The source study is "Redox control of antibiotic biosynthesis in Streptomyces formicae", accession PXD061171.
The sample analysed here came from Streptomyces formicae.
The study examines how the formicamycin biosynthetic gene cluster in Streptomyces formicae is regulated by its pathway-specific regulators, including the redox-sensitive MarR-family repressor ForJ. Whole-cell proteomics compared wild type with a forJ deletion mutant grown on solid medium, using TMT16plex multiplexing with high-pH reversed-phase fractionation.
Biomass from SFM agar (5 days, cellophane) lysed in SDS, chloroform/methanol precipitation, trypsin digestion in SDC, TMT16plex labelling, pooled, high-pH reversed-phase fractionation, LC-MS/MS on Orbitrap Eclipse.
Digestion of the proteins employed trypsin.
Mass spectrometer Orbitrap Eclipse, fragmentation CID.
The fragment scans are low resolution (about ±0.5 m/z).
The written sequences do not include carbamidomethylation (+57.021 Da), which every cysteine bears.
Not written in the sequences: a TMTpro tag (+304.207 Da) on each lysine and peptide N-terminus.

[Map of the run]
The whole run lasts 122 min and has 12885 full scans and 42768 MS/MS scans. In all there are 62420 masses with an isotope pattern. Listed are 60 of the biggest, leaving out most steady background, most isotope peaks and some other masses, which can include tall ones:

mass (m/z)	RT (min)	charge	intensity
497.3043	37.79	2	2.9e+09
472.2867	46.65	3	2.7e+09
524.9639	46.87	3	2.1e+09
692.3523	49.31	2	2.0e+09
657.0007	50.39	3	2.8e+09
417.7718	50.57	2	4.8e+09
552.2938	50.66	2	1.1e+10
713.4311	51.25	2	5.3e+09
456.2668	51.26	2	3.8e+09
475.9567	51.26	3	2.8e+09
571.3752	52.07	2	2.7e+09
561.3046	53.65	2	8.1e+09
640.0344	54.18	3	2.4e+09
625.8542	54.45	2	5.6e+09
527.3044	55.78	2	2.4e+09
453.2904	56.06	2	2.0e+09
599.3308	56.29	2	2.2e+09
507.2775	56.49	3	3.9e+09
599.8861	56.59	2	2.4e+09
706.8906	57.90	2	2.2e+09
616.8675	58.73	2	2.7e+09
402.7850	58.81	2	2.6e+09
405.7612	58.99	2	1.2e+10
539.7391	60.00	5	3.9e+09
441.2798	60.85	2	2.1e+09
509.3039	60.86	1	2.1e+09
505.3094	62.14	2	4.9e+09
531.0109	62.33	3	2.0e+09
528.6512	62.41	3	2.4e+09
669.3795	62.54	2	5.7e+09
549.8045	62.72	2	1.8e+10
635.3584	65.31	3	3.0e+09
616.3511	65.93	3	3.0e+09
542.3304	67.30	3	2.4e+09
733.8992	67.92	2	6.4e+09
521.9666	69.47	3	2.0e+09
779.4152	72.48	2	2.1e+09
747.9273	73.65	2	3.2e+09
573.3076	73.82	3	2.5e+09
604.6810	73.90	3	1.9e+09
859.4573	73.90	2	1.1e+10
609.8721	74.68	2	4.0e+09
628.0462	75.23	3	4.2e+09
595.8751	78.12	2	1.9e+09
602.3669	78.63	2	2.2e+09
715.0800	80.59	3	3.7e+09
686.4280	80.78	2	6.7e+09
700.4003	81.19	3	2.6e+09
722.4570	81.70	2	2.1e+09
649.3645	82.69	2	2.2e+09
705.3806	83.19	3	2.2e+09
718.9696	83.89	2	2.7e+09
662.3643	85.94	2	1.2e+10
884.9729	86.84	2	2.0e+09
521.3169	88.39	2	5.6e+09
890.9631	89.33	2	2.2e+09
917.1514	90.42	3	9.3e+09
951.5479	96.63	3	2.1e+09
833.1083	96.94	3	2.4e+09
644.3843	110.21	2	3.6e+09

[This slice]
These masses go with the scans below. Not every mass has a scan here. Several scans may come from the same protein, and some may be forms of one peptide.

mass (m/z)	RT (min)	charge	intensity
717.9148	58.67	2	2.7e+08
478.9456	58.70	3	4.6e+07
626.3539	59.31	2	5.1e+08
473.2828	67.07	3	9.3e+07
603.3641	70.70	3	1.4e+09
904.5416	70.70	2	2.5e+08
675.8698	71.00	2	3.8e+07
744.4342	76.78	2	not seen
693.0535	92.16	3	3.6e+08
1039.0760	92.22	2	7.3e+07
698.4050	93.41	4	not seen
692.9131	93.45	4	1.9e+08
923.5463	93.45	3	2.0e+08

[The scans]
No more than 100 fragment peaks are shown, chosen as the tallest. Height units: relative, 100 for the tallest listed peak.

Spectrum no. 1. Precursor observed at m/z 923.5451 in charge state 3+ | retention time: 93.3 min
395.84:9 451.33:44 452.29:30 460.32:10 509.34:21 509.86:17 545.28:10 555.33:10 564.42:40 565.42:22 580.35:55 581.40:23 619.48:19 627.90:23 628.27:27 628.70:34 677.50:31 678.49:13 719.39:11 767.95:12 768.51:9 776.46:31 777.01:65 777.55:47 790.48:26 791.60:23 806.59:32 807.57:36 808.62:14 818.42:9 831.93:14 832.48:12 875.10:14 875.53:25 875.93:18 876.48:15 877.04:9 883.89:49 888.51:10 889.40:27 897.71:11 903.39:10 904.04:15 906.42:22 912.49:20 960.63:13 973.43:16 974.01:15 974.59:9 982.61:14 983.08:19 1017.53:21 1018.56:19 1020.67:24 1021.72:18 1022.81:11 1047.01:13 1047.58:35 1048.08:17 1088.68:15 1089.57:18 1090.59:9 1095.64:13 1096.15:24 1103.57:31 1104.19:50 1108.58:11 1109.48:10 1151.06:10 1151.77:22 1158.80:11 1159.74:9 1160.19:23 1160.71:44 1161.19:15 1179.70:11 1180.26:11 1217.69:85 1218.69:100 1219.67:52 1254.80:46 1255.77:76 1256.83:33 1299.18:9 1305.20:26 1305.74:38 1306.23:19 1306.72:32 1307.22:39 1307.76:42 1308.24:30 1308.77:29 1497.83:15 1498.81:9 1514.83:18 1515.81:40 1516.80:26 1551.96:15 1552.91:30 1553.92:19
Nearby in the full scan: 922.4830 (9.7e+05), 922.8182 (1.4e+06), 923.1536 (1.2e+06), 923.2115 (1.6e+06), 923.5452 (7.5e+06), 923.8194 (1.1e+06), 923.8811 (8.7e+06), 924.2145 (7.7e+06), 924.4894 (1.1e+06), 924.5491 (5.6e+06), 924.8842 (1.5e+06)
Top candidate: FQPIQVAEPSLPHTIEILK, high
Assigned peaks: 451.33 [y1], 564.42 [y2], 580.35 [b2], 581.40 [b2 iso1], 627.90 [y8++], 677.50 [y3], 678.49 [y3 iso1], 776.46 [y11++], 790.48 [b4], 806.59 [y4 or b12++], 875.10 [b13++], 1017.53 [b6], 1020.67 [y6], 1021.72 [y6 iso1], 1088.68 [b7], 1095.64 [y17++], 1103.57 [b17++], 1217.69 [b8], 1254.80 [y8], 1514.83 [b11], 1551.96 [y11]

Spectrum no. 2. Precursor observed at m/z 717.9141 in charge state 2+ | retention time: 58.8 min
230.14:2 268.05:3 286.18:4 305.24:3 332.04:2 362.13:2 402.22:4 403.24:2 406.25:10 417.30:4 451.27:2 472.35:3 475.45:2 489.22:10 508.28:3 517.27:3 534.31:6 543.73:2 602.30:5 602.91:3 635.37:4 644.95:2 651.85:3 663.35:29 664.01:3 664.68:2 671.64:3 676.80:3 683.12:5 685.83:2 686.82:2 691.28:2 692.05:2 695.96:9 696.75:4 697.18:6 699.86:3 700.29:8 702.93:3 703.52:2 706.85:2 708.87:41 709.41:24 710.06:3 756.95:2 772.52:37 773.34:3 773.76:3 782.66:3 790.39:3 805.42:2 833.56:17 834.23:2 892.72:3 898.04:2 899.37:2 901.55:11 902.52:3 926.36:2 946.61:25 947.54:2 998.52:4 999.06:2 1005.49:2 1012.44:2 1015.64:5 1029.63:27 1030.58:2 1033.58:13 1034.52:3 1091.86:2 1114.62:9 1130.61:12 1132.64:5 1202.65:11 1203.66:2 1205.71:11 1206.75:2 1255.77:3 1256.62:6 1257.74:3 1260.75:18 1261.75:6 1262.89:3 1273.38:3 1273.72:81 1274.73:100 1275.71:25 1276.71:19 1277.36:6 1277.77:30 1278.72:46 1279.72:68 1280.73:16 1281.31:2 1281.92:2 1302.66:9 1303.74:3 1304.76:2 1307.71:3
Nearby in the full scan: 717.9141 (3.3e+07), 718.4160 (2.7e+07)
Top candidate: TQEGLLSVQR, high
Assigned peaks: 286.18 [y2-NH3], 402.22 [y3], 406.25 [b1], 472.35 [y4-NH3], 489.22 [y4], 517.27 [b2-NH3], 534.31 [b2], 602.30 [y5], 635.37 [a3], 663.35 [b3], 703.52 [b4-NH3], 708.87 [prec-H2O++], 772.52 [y7], 773.34 [y7 iso1], 833.56 [b5], 901.55 [y8], 902.52 [y8 iso1], 946.61 [b6], 947.54 [b6 iso1], 1015.64 [b7-H2O], 1029.63 [y9], 1030.58 [y9 iso1], 1033.58 [b7], 1034.52 [b7 iso1], 1114.62 [b8-H2O], 1132.64 [b8], 1260.75 [b9], 1261.75 [b9 iso1]

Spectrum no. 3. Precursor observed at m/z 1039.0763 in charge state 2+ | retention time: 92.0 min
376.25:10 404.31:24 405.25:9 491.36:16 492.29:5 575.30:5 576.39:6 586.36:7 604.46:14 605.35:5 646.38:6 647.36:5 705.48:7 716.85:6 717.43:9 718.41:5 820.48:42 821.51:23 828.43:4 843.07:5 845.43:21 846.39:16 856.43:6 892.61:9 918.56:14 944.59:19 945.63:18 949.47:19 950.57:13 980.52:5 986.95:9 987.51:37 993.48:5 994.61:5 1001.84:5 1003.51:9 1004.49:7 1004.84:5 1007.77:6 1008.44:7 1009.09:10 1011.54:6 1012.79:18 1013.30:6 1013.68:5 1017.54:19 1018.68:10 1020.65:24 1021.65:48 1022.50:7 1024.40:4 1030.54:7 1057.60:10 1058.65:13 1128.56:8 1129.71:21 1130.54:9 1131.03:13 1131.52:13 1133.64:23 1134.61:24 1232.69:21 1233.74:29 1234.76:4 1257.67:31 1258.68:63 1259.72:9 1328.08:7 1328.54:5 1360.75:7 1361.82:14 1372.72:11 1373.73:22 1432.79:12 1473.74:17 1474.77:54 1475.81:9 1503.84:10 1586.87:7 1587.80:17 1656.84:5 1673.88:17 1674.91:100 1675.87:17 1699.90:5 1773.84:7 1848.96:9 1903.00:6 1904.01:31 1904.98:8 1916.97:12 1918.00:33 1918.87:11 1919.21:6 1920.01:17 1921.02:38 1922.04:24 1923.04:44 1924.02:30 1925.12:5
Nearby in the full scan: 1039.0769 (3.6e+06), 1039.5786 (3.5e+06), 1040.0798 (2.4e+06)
Top candidate: VSITDEALVQAATLADR, high
Assigned peaks: 376.25 [a1], 404.31 [b1], 405.25 [b1 iso1], 491.36 [b2], 492.29 [b2 iso1], 575.30 [y5], 576.39 [a3], 586.36 [b3-H2O], 604.46 [b3], 605.35 [b3 iso1], 646.38 [y6], 705.48 [b4], 717.43 [y7], 718.41 [y7 iso1], 820.48 [b5], 821.51 [b5 iso1], 845.43 [y8], 944.59 [y9], 949.47 [b6], 950.57 [b6 iso1], 1003.51 [b7-NH3], 1004.49 [b7-NH3 iso1], 1020.65 [b7], 1057.60 [y10], 1128.56 [y11], 1133.64 [b8], 1232.69 [b9], 1257.67 [y12], 1360.75 [b10], 1372.72 [y13], 1473.74 [y14], 1656.84 [y16-NH3], 1673.88 [y16], 1699.90 [b14-NH3], 1903.00 [b16]

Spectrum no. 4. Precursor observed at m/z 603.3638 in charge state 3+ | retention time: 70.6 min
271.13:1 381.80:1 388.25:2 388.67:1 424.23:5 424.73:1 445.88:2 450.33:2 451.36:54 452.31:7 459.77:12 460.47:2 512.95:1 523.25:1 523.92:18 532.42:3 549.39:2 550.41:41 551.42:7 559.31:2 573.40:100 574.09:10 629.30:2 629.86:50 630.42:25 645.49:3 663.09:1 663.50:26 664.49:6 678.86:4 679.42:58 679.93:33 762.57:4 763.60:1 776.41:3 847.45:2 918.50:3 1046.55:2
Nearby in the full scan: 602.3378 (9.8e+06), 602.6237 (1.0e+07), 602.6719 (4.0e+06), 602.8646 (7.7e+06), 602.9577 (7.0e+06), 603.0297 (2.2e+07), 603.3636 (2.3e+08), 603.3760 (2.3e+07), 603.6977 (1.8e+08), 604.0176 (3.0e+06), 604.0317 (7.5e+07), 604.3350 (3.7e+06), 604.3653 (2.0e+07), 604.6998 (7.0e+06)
Top candidate: EGEGVAAQVLVK, high
Assigned peaks: 424.23 [b6++], 451.36 [y1], 452.31 [y1 iso1], 459.77 [b7++], 523.92 [b8++], 532.42 [y2-H2O], 550.41 [y2], 551.42 [y2 iso1], 573.40 [b9++], 629.86 [b10++], 645.49 [y3-H2O], 663.50 [y3], 664.49 [y3 iso1], 679.42 [b11++], 762.57 [y4], 763.60 [y4 iso1], 776.41 [b5], 847.45 [b6], 918.50 [b7], 1046.55 [b8]

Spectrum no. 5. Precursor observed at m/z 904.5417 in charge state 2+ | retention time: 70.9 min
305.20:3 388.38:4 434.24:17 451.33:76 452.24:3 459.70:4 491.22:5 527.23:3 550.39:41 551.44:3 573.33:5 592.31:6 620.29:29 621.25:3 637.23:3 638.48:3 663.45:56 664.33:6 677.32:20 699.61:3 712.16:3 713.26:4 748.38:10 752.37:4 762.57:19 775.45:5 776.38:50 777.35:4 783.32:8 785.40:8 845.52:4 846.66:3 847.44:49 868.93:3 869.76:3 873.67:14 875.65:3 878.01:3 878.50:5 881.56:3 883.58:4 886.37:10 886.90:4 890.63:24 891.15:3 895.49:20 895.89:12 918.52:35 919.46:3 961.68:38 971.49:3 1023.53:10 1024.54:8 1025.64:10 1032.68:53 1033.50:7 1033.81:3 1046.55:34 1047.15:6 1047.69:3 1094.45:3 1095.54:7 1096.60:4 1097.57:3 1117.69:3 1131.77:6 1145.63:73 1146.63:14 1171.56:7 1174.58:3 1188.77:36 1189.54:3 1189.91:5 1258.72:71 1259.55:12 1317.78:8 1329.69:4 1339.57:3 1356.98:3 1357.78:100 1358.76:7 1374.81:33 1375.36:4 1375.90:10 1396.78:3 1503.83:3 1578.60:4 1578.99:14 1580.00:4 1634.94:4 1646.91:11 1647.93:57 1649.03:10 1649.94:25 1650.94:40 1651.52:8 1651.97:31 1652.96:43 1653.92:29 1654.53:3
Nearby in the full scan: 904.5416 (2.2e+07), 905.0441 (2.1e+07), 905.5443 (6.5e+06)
Same neutral mass as scan 4, at another charge and at about the same time. The peaks in common include scan 4's b5, b6, b7, b8, y1, y2, y3 and y4.
Top candidate: EGEGVAAQVLVK, high
Assigned peaks: 434.24 [b1], 451.33 [y1], 452.24 [y1 iso1], 491.22 [b2], 550.39 [y2], 551.44 [y2 iso1], 592.31 [a3], 620.29 [b3], 621.25 [b3 iso1], 663.45 [y3], 664.33 [y3 iso1], 677.32 [b4], 748.38 [a5], 762.57 [y4], 776.38 [b5], 777.35 [b5 iso1], 847.44 [b6], 873.67 [y5-NH3], 890.63 [y5], 895.49 [prec-H2O++], 918.52 [b7], 919.46 [b7 iso1], 961.68 [y6], 1032.68 [y7], 1033.50 [y7 iso1], 1046.55 [b8], 1131.77 [y8], 1145.63 [b9], 1146.63 [b9 iso1], 1188.77 [y9], 1258.72 [b10], 1259.55 [b10 iso1], 1317.78 [y10], 1357.78 [b11], 1358.76 [b11 iso1], 1374.81 [y11]

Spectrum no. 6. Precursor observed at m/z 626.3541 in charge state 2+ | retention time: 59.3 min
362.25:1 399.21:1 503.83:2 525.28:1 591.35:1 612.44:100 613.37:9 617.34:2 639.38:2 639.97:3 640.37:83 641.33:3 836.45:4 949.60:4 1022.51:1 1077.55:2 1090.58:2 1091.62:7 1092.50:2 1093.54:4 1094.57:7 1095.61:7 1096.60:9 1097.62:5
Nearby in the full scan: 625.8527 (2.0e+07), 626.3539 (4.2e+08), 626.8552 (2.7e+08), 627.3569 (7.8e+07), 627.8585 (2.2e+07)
Top candidate: GYDPVLGAR, high
Assigned peaks: 362.25 [b1], 525.28 [b2], 612.44 [y6], 613.37 [y6 iso1], 640.37 [b3], 641.33 [b3 iso1], 836.45 [b5], 949.60 [b6], 1077.55 [b8]

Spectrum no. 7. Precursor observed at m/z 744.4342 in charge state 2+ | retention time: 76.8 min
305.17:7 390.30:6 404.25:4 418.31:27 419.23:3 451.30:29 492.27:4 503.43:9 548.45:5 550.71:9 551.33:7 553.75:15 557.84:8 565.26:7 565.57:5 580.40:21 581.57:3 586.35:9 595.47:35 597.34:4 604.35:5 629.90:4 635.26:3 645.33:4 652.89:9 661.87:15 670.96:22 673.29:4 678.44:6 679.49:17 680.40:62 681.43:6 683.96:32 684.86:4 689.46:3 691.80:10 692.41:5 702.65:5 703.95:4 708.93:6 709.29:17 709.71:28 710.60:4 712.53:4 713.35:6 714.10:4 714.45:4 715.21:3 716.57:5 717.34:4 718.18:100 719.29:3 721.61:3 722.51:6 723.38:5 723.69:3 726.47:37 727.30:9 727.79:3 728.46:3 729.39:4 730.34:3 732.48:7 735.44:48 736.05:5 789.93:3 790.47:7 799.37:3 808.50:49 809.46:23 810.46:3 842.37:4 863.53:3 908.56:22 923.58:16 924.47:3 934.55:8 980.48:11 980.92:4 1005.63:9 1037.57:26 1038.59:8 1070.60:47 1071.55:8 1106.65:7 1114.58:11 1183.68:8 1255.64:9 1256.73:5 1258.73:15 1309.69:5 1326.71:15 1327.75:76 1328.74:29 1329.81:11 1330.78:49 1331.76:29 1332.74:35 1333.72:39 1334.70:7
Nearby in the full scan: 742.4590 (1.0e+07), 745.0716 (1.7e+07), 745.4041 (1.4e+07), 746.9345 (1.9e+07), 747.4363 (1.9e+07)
Top candidate: LFDEVEK, high
Assigned peaks: 390.30 [a1], 418.31 [b1], 419.23 [b1 iso1], 451.30 [y1], 580.40 [y2], 581.57 [y2 iso1], 679.49 [y3], 680.40 [b3], 681.43 [b3 iso1], 735.44 [prec-H2O++], 790.47 [y4-H2O], 808.50 [y4], 908.56 [b5], 923.58 [y5], 924.47 [y5 iso1], 1037.57 [b6], 1038.59 [b6 iso1], 1070.60 [y6], 1071.55 [y6 iso1]

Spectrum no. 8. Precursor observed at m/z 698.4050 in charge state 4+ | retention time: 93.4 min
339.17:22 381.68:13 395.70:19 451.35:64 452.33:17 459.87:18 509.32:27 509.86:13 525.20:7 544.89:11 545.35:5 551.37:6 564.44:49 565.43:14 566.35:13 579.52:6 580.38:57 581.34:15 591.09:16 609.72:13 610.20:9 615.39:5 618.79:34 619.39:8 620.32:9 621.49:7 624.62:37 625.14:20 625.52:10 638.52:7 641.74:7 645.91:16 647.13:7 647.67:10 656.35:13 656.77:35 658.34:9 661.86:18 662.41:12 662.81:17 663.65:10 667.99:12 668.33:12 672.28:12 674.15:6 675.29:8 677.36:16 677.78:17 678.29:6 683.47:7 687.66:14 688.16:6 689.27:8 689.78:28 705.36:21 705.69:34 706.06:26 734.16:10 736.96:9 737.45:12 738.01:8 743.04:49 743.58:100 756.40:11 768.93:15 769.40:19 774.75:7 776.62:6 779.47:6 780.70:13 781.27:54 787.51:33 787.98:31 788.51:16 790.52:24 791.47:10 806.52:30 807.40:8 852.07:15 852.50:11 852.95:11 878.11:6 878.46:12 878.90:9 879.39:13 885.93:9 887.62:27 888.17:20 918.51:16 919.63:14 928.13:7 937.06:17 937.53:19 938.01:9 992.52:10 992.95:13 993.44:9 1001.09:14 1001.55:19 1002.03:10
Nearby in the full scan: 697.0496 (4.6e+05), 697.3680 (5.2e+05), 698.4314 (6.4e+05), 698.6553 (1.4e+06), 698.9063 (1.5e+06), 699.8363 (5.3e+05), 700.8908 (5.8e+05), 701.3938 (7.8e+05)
Top candidate: unknown

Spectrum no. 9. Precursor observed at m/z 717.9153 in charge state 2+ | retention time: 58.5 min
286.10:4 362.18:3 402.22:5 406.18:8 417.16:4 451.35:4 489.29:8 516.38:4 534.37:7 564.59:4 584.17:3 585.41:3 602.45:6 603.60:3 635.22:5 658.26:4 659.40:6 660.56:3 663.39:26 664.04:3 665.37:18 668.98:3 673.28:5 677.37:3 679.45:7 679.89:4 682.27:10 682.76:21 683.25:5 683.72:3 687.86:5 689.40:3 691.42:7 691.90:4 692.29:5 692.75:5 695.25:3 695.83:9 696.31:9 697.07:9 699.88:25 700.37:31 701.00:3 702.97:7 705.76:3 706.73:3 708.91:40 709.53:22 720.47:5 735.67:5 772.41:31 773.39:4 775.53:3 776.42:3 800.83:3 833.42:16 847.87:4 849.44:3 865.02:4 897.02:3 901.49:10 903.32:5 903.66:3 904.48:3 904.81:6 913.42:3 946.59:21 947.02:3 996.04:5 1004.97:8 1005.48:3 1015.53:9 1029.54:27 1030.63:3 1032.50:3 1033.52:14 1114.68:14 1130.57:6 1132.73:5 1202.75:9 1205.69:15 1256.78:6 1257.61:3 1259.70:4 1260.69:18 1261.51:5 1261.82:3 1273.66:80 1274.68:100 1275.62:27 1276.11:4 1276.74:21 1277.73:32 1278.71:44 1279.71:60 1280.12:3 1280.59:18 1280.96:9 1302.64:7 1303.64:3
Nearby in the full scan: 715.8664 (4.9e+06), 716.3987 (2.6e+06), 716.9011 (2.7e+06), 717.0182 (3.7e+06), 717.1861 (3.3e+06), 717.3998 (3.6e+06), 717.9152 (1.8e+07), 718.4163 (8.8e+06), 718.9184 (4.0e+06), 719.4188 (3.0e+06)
Same precursor as scan 2 and at about the same time. Recurring here: scan 2's b7, b8, b9, y3, y4, y7, y8 and y9.
Top candidate: TQEGLLSVQR, high
Assigned peaks: 286.10 [y2-NH3], 402.22 [y3], 406.18 [b1], 489.29 [y4], 516.38 [b2-H2O], 534.37 [b2], 663.39 [b3], 708.91 [prec-H2O++], 720.47 [b4], 772.41 [y7], 773.39 [y7 iso1], 833.42 [b5], 901.49 [y8], 946.59 [b6], 1015.53 [b7-H2O], 1029.54 [y9], 1030.63 [y9 iso1], 1033.52 [b7], 1114.68 [b8-H2O], 1132.73 [b8], 1260.69 [b9], 1261.51 [b9 iso1]

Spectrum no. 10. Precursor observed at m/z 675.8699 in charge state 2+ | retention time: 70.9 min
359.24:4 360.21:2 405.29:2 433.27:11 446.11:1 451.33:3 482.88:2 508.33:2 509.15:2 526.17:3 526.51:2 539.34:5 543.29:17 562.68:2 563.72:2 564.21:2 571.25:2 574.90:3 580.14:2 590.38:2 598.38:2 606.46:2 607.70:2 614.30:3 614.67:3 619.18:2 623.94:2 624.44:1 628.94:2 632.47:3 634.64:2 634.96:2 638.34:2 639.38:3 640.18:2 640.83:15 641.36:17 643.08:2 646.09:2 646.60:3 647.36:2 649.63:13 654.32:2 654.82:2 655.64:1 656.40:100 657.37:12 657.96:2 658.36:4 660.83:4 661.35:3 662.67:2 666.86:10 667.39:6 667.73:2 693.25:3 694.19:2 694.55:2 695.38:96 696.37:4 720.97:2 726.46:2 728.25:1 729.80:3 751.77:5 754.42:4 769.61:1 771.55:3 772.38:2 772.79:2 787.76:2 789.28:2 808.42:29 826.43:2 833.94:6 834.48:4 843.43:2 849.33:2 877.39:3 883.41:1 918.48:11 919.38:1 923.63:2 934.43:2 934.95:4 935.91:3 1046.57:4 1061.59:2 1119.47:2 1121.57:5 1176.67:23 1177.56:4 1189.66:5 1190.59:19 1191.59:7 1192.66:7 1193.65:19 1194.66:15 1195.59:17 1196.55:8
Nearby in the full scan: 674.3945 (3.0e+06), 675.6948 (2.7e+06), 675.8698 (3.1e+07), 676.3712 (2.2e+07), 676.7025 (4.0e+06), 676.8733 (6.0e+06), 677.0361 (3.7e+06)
Top candidate: QFDIPGVDR, high
Assigned peaks: 433.27 [b1], 543.29 [y5], 638.34 [y6-H2O], 639.38 [y6-NH3], 656.40 [y6], 657.37 [y6 iso1], 666.86 [prec-H2O++], 695.38 [b3], 696.37 [b3 iso1], 754.42 [y7-NH3], 771.55 [y7], 808.42 [b4], 918.48 [y8], 919.38 [y8 iso1], 1176.67 [b8], 1177.56 [b8 iso1]

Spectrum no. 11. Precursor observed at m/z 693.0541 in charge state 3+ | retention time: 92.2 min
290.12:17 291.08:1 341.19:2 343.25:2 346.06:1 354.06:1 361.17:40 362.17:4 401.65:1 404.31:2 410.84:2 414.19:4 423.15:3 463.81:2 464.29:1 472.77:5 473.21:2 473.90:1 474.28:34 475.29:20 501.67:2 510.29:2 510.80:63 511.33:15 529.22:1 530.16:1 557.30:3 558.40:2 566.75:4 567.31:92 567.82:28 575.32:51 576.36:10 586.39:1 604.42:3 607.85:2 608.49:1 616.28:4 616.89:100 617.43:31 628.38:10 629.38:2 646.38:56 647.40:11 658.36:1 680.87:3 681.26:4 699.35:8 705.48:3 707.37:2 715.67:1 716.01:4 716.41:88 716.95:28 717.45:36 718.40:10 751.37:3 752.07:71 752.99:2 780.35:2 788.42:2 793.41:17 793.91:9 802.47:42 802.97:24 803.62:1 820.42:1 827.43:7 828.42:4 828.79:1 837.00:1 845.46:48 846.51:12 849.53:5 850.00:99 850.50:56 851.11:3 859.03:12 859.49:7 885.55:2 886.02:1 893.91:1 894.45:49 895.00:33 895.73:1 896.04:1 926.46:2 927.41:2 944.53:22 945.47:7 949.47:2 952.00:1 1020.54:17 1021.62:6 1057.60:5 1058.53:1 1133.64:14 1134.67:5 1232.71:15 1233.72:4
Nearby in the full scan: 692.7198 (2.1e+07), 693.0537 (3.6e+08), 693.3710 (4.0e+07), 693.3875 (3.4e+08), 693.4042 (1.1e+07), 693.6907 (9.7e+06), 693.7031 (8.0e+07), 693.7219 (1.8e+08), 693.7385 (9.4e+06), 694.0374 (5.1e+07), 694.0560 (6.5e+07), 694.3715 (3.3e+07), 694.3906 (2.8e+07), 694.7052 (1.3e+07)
Same neutral mass as scan 3, in a different charge state and at about the same time. Recurring here: scan 3's b7, b8, b9, y5, y6, y8, y9 and y10.
Top candidate: VSITDEALVQAATLADR, high
Assigned peaks: 290.12 [y2], 361.17 [y3], 362.17 [y3 iso1], 404.31 [b1], 414.19 [y8-H2O++], 423.15 [y8++], 472.77 [y9++], 474.28 [y4], 510.80 [b7++], 557.30 [y5-H2O], 567.31 [b8++], 575.32 [y5], 576.36 [y5 iso1], 604.42 [b3], 607.85 [b9-H2O++], 616.89 [b9++], 628.38 [y6-H2O], 646.38 [y6], 647.40 [y6 iso1], 680.87 [b10++], 699.35 [y7-H2O], 705.48 [b4], 716.41 [b11++], 752.07 [b12++], 793.41 [b13-H2O++], 793.91 [y15++], 802.47 [b13++ or b5-H2O], 827.43 [y8-H2O], 828.42 [y8-H2O iso1], 845.46 [y8], 846.51 [y8 iso1], 850.00 [b14-H2O++], 859.03 [b14++], 894.45 [b15++], 944.53 [y9], 945.47 [y9 iso1], 1020.54 [b7], 1021.62 [b7 iso1], 1057.60 [y10], 1058.53 [y10 iso1], 1133.64 [b8], 1134.67 [b8 iso1], 1232.71 [b9], 1233.72 [b9 iso1]

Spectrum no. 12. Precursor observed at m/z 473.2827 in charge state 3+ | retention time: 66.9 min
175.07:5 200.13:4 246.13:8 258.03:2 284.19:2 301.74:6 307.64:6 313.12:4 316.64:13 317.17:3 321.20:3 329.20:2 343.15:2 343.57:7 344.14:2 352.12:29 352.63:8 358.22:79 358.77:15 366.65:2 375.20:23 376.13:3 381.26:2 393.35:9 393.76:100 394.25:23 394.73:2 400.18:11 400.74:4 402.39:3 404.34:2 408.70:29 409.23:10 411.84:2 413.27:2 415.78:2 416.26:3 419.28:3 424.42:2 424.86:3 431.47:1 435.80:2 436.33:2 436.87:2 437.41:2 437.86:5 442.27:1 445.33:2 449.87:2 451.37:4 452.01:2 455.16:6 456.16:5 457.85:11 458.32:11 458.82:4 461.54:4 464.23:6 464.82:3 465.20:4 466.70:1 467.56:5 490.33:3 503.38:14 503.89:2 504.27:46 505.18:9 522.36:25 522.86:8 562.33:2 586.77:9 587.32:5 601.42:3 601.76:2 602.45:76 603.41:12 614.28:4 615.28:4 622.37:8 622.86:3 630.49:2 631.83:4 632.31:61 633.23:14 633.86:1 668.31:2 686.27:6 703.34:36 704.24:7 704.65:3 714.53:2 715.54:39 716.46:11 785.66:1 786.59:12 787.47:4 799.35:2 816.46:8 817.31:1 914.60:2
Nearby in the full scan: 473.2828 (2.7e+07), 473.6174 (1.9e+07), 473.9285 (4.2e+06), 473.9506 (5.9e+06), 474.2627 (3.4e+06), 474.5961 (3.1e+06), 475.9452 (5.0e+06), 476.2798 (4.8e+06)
Top candidate: VVVLAQEEAR, high
Assigned peaks: 175.07 [y1], 246.13 [y2], 316.64 [y5++], 352.12 [y6++], 358.22 [y3-NH3 or b4++], 375.20 [y3], 376.13 [y3 iso1], 393.76 [b5++], 404.34 [b1], 408.70 [y7++], 457.85 [b6++], 503.38 [b2], 504.27 [y4], 505.18 [y4 iso1], 522.36 [b7++], 586.77 [b8++], 602.45 [b3], 603.41 [b3 iso1], 622.37 [b9++], 632.31 [y5], 633.23 [y5 iso1], 703.34 [y6], 704.24 [y6 iso1], 715.54 [b4], 716.46 [b4 iso1], 786.59 [b5], 787.47 [b5 iso1], 816.46 [y7], 817.31 [y7 iso1], 914.60 [b6]

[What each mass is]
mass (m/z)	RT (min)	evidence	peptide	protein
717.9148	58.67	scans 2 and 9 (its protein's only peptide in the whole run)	TQEGLLSVQR	Peptidase S45, penicillin amidase (A0A291Q1Q8) (rests on one peptide)
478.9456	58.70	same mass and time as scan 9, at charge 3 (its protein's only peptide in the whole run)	TQEGLLSVQR	Peptidase S45, penicillin amidase (A0A291Q1Q8) (rests on one peptide)
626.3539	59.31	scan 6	GYDPVLGAR	ATP-dependent Clp protease ATP-binding subunit (A0ABY3WDC2)
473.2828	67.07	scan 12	VVVLAQEEAR	ATP-dependent Clp protease ATP-binding subunit (A0ABY3WDC2)
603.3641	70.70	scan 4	EGEGVAAQVLVK	ATP-dependent Clp protease ATP-binding subunit (A0ABY3WDC2)
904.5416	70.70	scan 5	EGEGVAAQVLVK	ATP-dependent Clp protease ATP-binding subunit (A0ABY3WDC2)
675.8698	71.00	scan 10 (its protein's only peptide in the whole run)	QFDIPGVDR	NADH dehydrogenase (A0A291Q392) (rests on one peptide)
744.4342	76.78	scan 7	LFDEVEK	ATP-dependent Clp protease ATP-binding subunit (A0ABY3WDC2)
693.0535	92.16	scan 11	VSITDEALVQAATLADR	ATP-dependent Clp protease ATP-binding subunit (A0ABY3WDC2)
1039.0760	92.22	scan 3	VSITDEALVQAATLADR	ATP-dependent Clp protease ATP-binding subunit (A0ABY3WDC2)
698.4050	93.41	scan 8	unknown	-
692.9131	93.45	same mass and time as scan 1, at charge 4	FQPIQVAEPSLPHTIEILK	ATP-dependent Clp protease ATP-binding subunit (A0ABY3WDC2)
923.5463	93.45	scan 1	FQPIQVAEPSLPHTIEILK	ATP-dependent Clp protease ATP-binding subunit (A0ABY3WDC2)

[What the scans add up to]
- Scans 1, 3, 4, 5, 6, 7, 11 and 12: 6 peptides of ATP-dependent Clp protease ATP-binding subunit (J4032_02715, A0ABY3WDC2). These scans cover residues 12-21, 115-126, 339-357, 369-385, 620-626 and 761-769 of its 843 residues.